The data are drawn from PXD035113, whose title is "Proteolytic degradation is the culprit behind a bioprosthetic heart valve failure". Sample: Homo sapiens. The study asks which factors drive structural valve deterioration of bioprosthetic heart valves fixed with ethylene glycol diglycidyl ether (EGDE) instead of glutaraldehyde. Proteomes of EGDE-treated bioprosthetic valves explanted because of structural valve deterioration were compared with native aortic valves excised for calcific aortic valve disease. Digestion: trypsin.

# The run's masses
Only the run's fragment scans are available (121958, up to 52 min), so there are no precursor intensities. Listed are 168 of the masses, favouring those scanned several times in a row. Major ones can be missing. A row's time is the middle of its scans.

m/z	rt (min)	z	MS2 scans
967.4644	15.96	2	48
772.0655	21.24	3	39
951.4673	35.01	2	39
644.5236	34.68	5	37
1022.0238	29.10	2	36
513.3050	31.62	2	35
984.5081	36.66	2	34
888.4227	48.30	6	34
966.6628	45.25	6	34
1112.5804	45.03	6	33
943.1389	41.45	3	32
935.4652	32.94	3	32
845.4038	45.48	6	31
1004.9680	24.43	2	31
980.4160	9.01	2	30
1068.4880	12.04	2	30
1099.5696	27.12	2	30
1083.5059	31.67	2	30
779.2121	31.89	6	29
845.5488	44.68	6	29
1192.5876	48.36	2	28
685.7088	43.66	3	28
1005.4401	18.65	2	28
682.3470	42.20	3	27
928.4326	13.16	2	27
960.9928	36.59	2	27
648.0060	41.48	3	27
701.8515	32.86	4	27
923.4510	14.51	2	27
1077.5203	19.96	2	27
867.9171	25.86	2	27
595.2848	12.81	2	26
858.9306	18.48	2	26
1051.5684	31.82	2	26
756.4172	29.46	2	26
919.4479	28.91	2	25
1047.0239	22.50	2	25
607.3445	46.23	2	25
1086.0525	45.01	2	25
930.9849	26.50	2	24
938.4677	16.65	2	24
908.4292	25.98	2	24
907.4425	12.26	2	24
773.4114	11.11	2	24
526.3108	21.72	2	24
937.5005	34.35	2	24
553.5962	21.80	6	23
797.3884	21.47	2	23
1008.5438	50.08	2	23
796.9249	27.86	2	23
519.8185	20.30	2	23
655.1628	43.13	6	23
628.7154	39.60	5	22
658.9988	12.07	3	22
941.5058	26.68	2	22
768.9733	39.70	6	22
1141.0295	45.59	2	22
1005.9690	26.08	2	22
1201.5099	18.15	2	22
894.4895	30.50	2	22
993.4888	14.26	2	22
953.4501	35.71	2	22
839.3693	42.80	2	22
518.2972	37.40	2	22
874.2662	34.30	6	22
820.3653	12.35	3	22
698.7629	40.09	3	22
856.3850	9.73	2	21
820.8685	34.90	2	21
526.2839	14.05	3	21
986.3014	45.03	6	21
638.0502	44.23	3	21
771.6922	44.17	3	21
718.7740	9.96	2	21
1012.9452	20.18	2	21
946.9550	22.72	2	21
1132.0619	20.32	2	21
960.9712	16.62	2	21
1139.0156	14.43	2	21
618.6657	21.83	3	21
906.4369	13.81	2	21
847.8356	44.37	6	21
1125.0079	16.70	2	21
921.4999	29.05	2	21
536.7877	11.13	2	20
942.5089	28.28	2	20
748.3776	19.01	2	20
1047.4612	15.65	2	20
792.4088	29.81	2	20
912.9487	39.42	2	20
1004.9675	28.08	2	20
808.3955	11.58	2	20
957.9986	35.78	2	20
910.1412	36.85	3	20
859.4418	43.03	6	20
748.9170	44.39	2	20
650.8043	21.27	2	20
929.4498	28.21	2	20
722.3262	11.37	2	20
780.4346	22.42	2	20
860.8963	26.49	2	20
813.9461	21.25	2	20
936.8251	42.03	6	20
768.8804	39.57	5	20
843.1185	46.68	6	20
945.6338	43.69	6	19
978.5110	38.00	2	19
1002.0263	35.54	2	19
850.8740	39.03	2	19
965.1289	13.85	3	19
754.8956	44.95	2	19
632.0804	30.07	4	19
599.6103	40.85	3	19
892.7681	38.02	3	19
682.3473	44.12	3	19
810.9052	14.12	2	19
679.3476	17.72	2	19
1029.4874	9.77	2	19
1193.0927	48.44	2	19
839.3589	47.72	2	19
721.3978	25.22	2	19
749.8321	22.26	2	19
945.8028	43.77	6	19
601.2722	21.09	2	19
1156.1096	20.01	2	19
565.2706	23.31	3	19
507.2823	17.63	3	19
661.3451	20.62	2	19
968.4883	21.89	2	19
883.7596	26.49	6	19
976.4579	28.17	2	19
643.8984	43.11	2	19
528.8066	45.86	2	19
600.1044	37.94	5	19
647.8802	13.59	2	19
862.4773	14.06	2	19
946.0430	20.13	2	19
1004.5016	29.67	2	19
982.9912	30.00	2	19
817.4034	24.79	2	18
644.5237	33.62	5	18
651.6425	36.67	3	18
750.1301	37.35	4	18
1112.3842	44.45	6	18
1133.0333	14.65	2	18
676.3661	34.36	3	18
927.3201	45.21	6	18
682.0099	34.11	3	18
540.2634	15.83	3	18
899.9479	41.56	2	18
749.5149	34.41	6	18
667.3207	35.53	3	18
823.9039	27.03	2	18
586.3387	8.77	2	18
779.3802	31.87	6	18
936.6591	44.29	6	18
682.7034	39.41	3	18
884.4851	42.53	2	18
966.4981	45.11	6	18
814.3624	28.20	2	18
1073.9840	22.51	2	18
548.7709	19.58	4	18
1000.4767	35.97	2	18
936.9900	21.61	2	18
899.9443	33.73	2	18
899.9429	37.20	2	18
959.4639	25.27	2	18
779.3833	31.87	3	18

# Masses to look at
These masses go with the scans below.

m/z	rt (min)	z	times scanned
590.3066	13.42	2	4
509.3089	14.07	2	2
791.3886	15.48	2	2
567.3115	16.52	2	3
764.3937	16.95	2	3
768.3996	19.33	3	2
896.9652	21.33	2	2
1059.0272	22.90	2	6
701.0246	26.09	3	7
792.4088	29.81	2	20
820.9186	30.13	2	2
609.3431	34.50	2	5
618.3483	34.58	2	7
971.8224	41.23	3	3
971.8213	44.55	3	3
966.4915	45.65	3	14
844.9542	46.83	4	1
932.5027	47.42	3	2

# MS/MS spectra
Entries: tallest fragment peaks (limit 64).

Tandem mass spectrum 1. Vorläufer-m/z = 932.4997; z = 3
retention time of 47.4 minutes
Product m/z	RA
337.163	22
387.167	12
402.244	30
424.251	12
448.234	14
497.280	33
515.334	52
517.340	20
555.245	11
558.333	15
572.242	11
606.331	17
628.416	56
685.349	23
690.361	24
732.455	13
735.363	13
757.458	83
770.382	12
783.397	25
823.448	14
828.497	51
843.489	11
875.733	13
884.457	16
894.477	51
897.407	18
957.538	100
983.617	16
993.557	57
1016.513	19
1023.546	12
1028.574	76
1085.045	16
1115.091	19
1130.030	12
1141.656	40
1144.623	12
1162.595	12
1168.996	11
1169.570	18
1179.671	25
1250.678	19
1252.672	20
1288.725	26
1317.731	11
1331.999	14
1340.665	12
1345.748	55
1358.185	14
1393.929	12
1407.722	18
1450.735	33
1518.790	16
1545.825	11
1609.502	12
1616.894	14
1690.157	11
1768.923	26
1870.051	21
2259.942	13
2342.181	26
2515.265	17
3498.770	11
Peptide candidates:
* GHAAPILYAVWAEAGFLAEAELLNLR	near certain, 99%
Ion assignments:
337.16 b4
387.17 internal WAE
402.24 y3
497.28 b10 2+
515.33 y4
558.33 internal PILYA
628.42 y5
690.36 b13 2+
757.46 y6
823.45 b8
828.50 y7
884.46 b17 2+
894.48 b9
957.54 y8
993.56 b10
1028.57 y9
1141.66 y10
1250.68 b12
1288.73 y11
1345.75 y12
1450.74 b14
1545.83 y14

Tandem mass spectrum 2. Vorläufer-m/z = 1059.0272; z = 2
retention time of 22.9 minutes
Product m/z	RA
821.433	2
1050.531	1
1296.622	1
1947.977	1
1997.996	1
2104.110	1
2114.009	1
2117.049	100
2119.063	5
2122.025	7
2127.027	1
Peptide candidates:
* DLGIWHVPNKSPM(ox)QHWR	toss-up, 60%
Ion assignments:
821.43 b7
1050.53 parent-NH3 2+
1296.62 y10
2117.05 parent

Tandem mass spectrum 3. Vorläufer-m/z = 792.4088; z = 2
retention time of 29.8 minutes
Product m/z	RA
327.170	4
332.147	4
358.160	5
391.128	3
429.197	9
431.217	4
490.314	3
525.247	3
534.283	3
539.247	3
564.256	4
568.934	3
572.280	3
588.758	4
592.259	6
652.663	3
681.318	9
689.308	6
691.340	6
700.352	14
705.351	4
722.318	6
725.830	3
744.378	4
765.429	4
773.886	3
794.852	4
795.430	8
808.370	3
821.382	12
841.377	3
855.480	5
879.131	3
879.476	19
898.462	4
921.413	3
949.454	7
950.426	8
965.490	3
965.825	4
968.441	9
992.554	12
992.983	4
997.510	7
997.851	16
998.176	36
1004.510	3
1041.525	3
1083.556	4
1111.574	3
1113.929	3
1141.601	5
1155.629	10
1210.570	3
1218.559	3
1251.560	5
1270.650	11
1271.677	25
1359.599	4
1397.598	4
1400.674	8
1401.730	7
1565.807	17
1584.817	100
Peptide candidates:
* AIEDYINEFSVRK	near certain, 99%
Ion assignments:
429.20 b4
592.26 b5
691.34 y11-H2O 2+
700.35 y11 2+
705.35 b6
765.43 y6
879.48 y7
992.55 y8
1155.63 y9
1270.65 y10

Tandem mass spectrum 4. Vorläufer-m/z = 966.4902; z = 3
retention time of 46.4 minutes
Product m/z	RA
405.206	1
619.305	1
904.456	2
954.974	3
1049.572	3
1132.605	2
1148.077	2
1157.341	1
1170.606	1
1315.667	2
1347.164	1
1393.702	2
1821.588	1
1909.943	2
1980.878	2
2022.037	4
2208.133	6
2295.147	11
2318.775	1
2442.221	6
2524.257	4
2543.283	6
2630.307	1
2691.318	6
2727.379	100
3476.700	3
Peptide candidates:
* AVPSTFSWLDTVTVTQDGLSMMINRK	very likely, 90%
Ion assignments:
954.97 y17 2+
1049.57 y9
1148.08 y20 2+
1315.67 y23 2+
1393.70 y12
2022.04 y18
2208.13 y19
2295.15 y20
2442.22 y21
2543.28 y22
2630.31 y23
2727.38 y24

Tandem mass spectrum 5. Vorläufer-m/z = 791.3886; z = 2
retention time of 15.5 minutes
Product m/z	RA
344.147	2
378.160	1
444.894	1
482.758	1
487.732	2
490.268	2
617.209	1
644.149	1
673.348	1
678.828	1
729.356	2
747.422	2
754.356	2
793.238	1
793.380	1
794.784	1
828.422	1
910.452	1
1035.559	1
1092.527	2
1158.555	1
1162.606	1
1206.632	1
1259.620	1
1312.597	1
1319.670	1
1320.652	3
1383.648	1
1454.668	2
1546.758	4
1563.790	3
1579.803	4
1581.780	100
Peptide candidates:
* LRTEGDGVYTLN(deam)DK	likely, 65%
Ion assignments:
487.73 b9-NH3 2+
729.36 b7
754.36 y6
828.42 b8
910.45 y8
1092.53 b10
1312.60 y12
1320.65 b12
1581.78 parent

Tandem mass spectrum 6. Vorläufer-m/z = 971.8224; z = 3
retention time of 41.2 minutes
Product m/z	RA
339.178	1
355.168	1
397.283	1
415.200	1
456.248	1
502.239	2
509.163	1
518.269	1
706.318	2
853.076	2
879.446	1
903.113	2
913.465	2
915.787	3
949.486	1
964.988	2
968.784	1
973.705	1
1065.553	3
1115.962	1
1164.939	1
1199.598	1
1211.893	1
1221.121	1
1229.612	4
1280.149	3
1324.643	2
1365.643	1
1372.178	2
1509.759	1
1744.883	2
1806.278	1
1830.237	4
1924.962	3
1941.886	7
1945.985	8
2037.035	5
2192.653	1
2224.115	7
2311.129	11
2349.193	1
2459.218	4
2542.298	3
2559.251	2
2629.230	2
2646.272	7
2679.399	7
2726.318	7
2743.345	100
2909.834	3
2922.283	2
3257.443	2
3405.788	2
Peptide candidates:
* AVPSTFSWLDTVTVTQDGLSM(ox)MINRK	toss-up, 45%
* AVPSTFSWLDTVTVTQDGLSMM(ox)INRK	toss-up, 40%
The doubt is over which residue is modified.
Ion assignments (top candidate):
415.20 internal WLD
456.25 b5
706.32 internal PSTFSW
1065.55 y9
1229.61 y21 2+
1280.15 y22 2+
1372.18 y24 2+
1924.96 y17
2224.12 y19
2311.13 y20
2559.25 y22
2629.23 y23-NH3
2646.27 y23
2726.32 y24-NH3
2743.35 y24

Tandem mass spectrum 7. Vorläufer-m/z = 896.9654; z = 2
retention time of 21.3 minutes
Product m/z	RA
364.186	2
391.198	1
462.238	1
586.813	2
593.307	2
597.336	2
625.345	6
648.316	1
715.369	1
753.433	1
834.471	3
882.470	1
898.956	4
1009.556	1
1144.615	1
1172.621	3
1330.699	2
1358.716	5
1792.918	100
Peptide candidates:
* SYLAWYQQKPGQAPR	very likely, 90%
Ion assignments:
364.19 b3
586.81 y10 2+
625.35 y6
715.37 y12 2+
753.43 y7
1009.56 y9
1172.62 y10
1358.72 y11
1792.92 parent

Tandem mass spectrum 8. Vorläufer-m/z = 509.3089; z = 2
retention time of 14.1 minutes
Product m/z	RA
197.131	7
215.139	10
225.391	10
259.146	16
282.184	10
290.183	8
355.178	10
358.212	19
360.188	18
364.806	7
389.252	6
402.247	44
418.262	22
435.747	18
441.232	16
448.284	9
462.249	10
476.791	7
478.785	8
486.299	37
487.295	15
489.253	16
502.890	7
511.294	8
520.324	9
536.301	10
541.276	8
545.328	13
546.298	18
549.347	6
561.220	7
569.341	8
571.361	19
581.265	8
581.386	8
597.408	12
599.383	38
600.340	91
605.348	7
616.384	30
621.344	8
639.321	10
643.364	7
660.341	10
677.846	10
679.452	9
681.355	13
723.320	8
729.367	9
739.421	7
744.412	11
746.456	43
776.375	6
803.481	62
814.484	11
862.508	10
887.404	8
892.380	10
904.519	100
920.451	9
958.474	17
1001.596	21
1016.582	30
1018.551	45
Peptide candidates:
* ITGFLKPGK(cam)	toss-up, 60%
* ITGFLK(cam)PGK	long shot, 5%
The doubt is over which residue is modified.
Ion assignments (top candidate):
197.13 b2-H2O
215.14 b2
358.21 y3
389.25 internal FLK
402.25 y7 2+
486.30 y4
599.38 y5
746.46 y6
803.48 y7
814.48 b8
904.52 y8

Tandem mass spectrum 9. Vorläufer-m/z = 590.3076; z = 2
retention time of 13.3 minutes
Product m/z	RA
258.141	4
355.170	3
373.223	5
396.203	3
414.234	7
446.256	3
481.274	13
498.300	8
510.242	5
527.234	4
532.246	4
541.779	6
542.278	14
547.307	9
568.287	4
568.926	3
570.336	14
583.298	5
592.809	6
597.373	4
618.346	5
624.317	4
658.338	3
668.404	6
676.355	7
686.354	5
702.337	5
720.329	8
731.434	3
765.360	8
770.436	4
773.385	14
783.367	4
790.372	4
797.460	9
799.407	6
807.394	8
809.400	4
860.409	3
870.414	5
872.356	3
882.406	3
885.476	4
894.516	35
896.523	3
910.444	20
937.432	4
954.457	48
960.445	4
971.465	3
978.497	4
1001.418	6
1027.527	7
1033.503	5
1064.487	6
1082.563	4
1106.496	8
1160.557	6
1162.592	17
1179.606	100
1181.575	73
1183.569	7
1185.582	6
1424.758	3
Peptide candidates:
* PKFMETVAEK	near certain, 99%
Ion assignments:
258.14 y2-H2O
373.22 b3
446.26 y4
541.78 y9 2+
547.31 y5
658.34 y6-H2O
676.36 y6
790.37 y7-NH3
807.39 y7
937.43 y8-NH3
954.46 y8
1033.50 b9
1082.56 y9
1179.61 parent

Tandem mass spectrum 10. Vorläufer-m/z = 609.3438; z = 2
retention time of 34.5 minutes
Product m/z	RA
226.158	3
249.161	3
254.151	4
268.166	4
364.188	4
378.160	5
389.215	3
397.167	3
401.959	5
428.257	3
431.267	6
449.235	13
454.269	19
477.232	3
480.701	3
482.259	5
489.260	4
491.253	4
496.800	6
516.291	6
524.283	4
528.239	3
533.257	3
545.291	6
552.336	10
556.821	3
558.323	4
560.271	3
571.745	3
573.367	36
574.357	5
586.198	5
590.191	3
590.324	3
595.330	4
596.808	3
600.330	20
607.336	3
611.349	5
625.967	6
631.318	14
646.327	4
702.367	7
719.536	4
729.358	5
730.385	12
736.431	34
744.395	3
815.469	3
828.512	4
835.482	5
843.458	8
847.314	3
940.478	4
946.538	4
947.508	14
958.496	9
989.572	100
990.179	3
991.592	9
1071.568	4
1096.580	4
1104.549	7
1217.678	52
Peptide candidates:
* DLAT(-h2o)VYVDVLK	very likely, 85%
Ion assignments:
254.15 internal AT(-h2o)V
268.17 internal LAT(-h2o)
454.27 a5
482.26 b5
573.37 y5
600.33 parent-H2O 2+
736.43 y6
744.40 b7
835.48 y7
940.48 b9-H2O
958.50 b9
989.57 y9
1071.57 b10
1217.68 parent

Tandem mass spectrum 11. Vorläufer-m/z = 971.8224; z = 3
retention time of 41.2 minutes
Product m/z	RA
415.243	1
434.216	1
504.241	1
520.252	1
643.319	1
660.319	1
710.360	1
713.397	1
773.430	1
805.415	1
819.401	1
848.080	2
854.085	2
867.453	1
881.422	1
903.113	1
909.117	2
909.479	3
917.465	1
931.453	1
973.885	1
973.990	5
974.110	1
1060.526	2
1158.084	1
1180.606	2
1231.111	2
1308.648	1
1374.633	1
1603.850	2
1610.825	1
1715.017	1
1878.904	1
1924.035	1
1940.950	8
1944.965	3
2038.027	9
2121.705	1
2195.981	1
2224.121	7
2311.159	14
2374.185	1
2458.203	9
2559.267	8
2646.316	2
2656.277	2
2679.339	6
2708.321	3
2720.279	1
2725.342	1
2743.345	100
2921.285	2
Peptide candidates:
* AVPSTFSWLDTVTVTQDGLSM(ox)MINRK	toss-up, 45%
* AVPSTFSWLDTVTVTQDGLSMM(ox)INRK	toss-up, 40%
The doubt is over which residue is modified.
Ion assignments (top candidate):
805.42 y14 2+
1308.65 y11
2038.03 y18
2224.12 y19
2311.16 y20
2458.20 y21
2559.27 y22
2646.32 y23
2725.34 y24-H2O
2743.35 y24

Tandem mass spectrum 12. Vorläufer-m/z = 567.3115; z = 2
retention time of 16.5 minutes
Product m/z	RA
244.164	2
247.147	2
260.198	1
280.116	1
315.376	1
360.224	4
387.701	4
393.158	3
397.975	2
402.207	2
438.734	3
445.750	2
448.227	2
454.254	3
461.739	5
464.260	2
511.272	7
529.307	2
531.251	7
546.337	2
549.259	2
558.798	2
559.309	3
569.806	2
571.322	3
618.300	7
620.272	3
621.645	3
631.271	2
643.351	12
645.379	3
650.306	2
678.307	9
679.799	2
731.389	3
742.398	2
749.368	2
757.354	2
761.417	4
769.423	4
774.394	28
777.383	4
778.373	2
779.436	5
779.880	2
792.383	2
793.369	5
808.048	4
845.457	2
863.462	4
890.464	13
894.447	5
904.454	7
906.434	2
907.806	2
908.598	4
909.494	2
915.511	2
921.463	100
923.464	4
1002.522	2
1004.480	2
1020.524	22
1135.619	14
Peptide candidates:
* IVFMNREPK	near certain, 99%
Ion assignments:
244.16 y2
360.22 b3
387.70 y6 2+
393.16 internal FMN
529.31 y4
549.26 internal FMNR
558.80 parent-NH3 2+
643.35 y5
757.35 y6-NH3
761.42 b6
774.39 y6
890.46 b7
921.46 y7
1002.52 y8-H2O
1020.52 y8

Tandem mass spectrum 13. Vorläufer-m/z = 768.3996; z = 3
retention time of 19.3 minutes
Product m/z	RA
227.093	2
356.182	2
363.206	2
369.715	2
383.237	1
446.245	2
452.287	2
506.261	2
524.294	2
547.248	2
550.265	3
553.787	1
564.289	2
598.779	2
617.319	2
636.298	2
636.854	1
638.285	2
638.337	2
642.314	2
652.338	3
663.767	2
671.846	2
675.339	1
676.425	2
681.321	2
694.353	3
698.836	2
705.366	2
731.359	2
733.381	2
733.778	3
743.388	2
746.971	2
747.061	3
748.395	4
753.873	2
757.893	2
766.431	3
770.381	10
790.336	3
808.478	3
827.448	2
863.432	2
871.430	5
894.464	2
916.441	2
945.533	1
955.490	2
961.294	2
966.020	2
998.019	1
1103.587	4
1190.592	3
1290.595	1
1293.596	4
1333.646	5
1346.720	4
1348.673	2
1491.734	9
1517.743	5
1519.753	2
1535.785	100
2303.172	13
Peptide candidates:
* AEATTLHVAPQGTAM(ox)AVSTFRK	toss-up, 60%
Ion assignments:
564.29 y10 2+
705.37 y13 2+
747.06 parent-CH4SO 3+
808.48 y7
894.46 b9
955.49 y8
966.02 y18 2+
1348.67 b14
2303.17 parent

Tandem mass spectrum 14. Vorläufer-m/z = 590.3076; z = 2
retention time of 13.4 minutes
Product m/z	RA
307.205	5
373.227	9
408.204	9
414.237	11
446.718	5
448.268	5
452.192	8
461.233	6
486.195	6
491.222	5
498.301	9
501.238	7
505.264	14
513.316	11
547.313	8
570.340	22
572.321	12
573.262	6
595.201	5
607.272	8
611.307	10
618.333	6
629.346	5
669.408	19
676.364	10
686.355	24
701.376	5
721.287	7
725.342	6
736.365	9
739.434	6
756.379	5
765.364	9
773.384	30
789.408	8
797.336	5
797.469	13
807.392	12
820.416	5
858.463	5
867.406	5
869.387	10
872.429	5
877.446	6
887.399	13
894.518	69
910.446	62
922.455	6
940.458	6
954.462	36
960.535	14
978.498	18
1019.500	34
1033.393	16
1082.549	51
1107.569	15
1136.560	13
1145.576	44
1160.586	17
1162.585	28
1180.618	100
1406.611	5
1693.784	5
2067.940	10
The same precursor as scan 9 and at about the same time. Recurring here: scan 9's b3, y5, y6, y7, y8 and y9.
Peptide candidates:
* PKFMETVAEK	likely, 80%
Ion assignments:
373.23 b3
408.20 b7-H2O 2+
547.31 y5
676.36 y6
807.39 y7
954.46 y8
1082.55 y9

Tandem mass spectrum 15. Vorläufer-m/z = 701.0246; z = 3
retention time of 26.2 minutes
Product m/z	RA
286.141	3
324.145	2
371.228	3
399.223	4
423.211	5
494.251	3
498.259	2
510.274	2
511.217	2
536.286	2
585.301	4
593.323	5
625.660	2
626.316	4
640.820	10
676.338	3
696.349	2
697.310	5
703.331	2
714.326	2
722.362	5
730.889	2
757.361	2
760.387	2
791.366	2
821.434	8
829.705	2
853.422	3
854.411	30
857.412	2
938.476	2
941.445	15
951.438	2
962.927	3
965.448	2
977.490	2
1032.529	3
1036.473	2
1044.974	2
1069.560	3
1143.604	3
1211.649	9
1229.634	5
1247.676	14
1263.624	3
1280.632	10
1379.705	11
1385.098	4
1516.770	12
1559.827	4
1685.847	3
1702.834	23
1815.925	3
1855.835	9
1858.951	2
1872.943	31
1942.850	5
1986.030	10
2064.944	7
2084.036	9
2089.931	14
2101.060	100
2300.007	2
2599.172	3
Peptide candidates:
* DLGIWHVPNKSPMQHWR	near certain, 99%
Ion assignments:
286.14 b3
324.15 internal WH
371.23 a4
399.22 b4
494.25 internal GIWH
498.26 y3
585.30 b5
626.32 y4
640.82 y10 2+
722.36 b6
757.36 y5
821.43 b7
854.41 y6
941.45 y7
1032.53 b9
1143.60 b10-NH3
1229.63 b11-H2O
1263.62 y10-NH3
1280.63 y10
1379.71 y11
1516.77 y12
1702.83 y13
1815.93 y14
1872.94 y15
1986.03 y16
2101.06 parent

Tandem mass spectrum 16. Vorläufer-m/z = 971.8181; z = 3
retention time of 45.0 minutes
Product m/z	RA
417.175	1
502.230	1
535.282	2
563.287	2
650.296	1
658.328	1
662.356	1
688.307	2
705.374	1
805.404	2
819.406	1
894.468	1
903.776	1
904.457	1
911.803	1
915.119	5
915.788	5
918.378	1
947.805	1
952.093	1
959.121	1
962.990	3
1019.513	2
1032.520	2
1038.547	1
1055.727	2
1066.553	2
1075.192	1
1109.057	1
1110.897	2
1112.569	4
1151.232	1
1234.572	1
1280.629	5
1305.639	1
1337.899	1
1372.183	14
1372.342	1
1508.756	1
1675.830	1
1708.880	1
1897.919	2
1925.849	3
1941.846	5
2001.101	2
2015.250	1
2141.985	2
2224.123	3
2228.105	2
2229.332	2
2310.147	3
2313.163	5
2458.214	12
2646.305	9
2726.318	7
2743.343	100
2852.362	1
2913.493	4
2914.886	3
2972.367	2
Peptide candidates:
* AVPSTFSWLDTVTVTQDGLSM(ox)MINRK	toss-up, 50%
* AVPSTFSWLDTVTVTQDGLSMM(ox)INRK	toss-up, 40%
The doubt is over which residue is modified.
Ion assignments (top candidate):
502.23 internal SWLD
805.40 y14 2+
915.12 y24 3+
962.99 y17 2+
1019.51 y18 2+
1112.57 y19 2+
1372.18 y24 2+
1508.76 y13
1708.88 y15
2224.12 y19
2458.21 y21
2646.31 y23
2726.32 y24-NH3
2743.34 y24

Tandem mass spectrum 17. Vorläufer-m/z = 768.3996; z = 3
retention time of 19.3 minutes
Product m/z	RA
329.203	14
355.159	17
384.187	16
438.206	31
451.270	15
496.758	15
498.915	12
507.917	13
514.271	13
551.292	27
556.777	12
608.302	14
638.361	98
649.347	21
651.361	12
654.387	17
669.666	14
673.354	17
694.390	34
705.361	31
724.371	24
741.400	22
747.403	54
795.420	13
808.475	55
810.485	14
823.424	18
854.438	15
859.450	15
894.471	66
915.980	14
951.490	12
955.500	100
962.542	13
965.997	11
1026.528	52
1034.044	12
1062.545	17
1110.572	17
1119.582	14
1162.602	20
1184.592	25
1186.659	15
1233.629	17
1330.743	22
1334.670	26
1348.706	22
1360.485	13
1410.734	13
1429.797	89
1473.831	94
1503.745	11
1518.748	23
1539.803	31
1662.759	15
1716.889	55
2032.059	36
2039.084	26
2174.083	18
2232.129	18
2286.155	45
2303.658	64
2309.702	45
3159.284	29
Peptide candidates:
* AEATTLHVAPQGTAM(ox)AVSTFRK	near certain, 99%
Ion assignments:
355.16 b4-H2O
384.19 internal PQGT
551.29 b11-H2O 2+
638.36 y5
705.36 y13 2+
724.37 b7
808.48 y7
823.42 b8
894.47 b9
955.50 y8
962.54 y9-CH4SO
966.00 y18 2+
1026.53 y9
1110.57 y10-NH3
1119.58 b11
1184.59 y11
1348.71 b14
1716.89 y16
2032.06 y19
2232.13 y21

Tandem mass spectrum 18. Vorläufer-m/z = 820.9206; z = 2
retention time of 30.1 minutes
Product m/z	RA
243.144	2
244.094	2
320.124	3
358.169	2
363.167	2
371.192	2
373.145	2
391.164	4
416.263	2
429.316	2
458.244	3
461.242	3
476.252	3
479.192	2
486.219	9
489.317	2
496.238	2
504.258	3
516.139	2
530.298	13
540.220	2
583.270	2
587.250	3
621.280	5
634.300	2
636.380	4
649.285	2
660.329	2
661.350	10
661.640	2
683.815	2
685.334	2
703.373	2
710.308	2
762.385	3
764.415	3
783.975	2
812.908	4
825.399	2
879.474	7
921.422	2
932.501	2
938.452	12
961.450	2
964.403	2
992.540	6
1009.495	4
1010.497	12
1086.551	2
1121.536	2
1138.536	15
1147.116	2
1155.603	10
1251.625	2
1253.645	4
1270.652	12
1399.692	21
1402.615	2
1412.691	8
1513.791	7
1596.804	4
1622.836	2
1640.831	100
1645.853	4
Against scan 3, the neutral mass is about 57.02 Da heavier. The peaks in common include scan 3's y7, y8, y9 and y10. Moved by the same mass: that scan's b4 to 486.22, b5 to 649.29.
Peptide candidates:
* (cam)-AIEDYINEFSVRK	likely, 70%
Ion assignments:
371.19 b3
391.16 internal NEF
486.22 b4
489.32 y4
636.38 y5
649.29 b5
879.47 y7
992.54 y8
1155.60 y9
1270.65 y10
1399.69 y11
1640.83 parent

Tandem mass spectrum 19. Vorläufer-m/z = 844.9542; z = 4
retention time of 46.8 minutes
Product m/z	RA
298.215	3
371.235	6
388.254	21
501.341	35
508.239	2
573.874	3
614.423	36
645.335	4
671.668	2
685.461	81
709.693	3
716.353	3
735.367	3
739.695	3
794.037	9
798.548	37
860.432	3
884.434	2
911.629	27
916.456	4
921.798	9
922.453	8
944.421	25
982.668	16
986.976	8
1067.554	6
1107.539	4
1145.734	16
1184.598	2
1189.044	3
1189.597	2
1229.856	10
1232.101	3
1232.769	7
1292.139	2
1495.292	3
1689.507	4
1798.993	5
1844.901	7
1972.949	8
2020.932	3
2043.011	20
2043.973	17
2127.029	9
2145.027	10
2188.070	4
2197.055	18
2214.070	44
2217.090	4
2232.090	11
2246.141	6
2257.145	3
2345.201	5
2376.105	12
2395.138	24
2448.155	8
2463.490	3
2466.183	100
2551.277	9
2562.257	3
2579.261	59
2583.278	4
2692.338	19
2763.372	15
Peptide candidates:
* DKNRWEDPGKQLYNVEATSYALLALLQLK	very likely, 90%
Ion assignments:
298.22 internal ALL
371.24 y3-NH3
388.25 y3
501.34 y4
614.42 y5
685.46 y6
798.55 y7
860.43 b22 3+
911.63 y8
921.80 b24 3+
922.45 b15 2+
944.42 b7
982.67 y9
986.98 b16 2+
1107.54 b19-H2O 2+
1145.73 y10
1232.77 y11
1495.29 b26 2+
1972.95 b16
2043.97 b17
2127.03 b18-H2O
2145.03 b18
2214.07 b19-H2O
2232.09 b19
2395.14 b20
2448.16 b21-H2O
2466.18 b21
2551.28 a22
2562.26 b22-NH3
2579.26 b22
2692.34 b23
2763.37 b24

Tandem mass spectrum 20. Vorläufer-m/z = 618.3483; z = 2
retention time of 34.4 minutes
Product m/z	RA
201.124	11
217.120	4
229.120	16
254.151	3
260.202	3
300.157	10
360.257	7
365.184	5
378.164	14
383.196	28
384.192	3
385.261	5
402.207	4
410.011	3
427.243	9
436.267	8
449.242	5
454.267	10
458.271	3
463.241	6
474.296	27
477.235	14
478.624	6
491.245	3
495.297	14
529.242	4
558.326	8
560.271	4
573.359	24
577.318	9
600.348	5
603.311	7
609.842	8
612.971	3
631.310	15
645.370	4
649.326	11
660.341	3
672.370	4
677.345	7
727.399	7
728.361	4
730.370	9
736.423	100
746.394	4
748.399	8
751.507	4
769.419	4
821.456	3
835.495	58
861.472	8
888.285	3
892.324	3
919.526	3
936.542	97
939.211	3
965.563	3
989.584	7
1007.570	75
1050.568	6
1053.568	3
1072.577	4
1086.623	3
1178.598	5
Against scan 10, this peptide measures about 18.01 Da heavier. Recurring here: that scan's y5, y6 and y7. Moved by the same mass: scan 10's y9 to 1007.57.
Peptide candidates:
* DLATVYVDVLK	near certain, 99%
Ion assignments:
201.12 a2
229.12 b2
260.20 y2
300.16 b3
378.16 internal YVD
383.20 b4-H2O
474.30 y4
477.24 internal VYVD
573.36 y5
609.84 parent-NH3 2+
736.42 y6
835.50 y7
919.53 y8-NH3
936.54 y8
989.58 y9-H2O
1007.57 y9

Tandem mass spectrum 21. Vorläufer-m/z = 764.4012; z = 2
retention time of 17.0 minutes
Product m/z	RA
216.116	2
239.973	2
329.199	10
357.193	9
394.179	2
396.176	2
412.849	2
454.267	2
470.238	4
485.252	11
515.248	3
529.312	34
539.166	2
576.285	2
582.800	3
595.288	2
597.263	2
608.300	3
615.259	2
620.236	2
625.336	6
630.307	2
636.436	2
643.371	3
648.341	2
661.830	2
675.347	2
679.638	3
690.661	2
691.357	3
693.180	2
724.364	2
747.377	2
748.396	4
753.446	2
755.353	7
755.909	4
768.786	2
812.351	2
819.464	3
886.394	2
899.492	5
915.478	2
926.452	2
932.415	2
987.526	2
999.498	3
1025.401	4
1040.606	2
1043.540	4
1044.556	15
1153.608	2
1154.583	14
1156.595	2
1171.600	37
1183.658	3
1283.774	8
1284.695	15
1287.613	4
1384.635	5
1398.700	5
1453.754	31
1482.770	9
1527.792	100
Peptide candidates:
* (cam)-WLQGSQELPREK	very likely, 85%
Ion assignments:
216.12 a1
329.20 a2
357.19 b2
485.25 b3
529.31 y4
691.36 b11 2+
886.39 b7
899.49 y7
999.50 b8
1043.54 y9
1153.61 y10-H2O
1154.58 y10-NH3
1171.60 y10
1284.70 y11
1527.79 parent

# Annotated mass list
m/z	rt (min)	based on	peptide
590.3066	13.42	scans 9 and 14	PKFMETVAEK
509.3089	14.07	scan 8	ITGFLKPGK(cam) (uncertain)
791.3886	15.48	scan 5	LRTEGDGVYTLN(deam)DK (uncertain)
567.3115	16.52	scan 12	IVFMNREPK
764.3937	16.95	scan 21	(cam)-WLQGSQELPREK
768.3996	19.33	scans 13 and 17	AEATTLHVAPQGTAM(ox)AVSTFRK
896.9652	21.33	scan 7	SYLAWYQQKPGQAPR
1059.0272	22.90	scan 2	DLGIWHVPNKSPM(ox)QHWR (uncertain)
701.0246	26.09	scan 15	DLGIWHVPNKSPMQHWR
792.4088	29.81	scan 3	AIEDYINEFSVRK
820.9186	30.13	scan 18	(cam)-AIEDYINEFSVRK (uncertain)
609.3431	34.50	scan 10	DLAT(-h2o)VYVDVLK
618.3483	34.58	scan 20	DLATVYVDVLK
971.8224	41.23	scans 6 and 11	AVPSTFSWLDTVTVTQDGLSM(ox)MINRK (site uncertain)
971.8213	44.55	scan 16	AVPSTFSWLDTVTVTQDGLSM(ox)MINRK (site uncertain)
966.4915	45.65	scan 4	AVPSTFSWLDTVTVTQDGLSMMINRK
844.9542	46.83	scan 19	DKNRWEDPGKQLYNVEATSYALLALLQLK
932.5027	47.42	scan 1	GHAAPILYAVWAEAGFLAEAELLNLR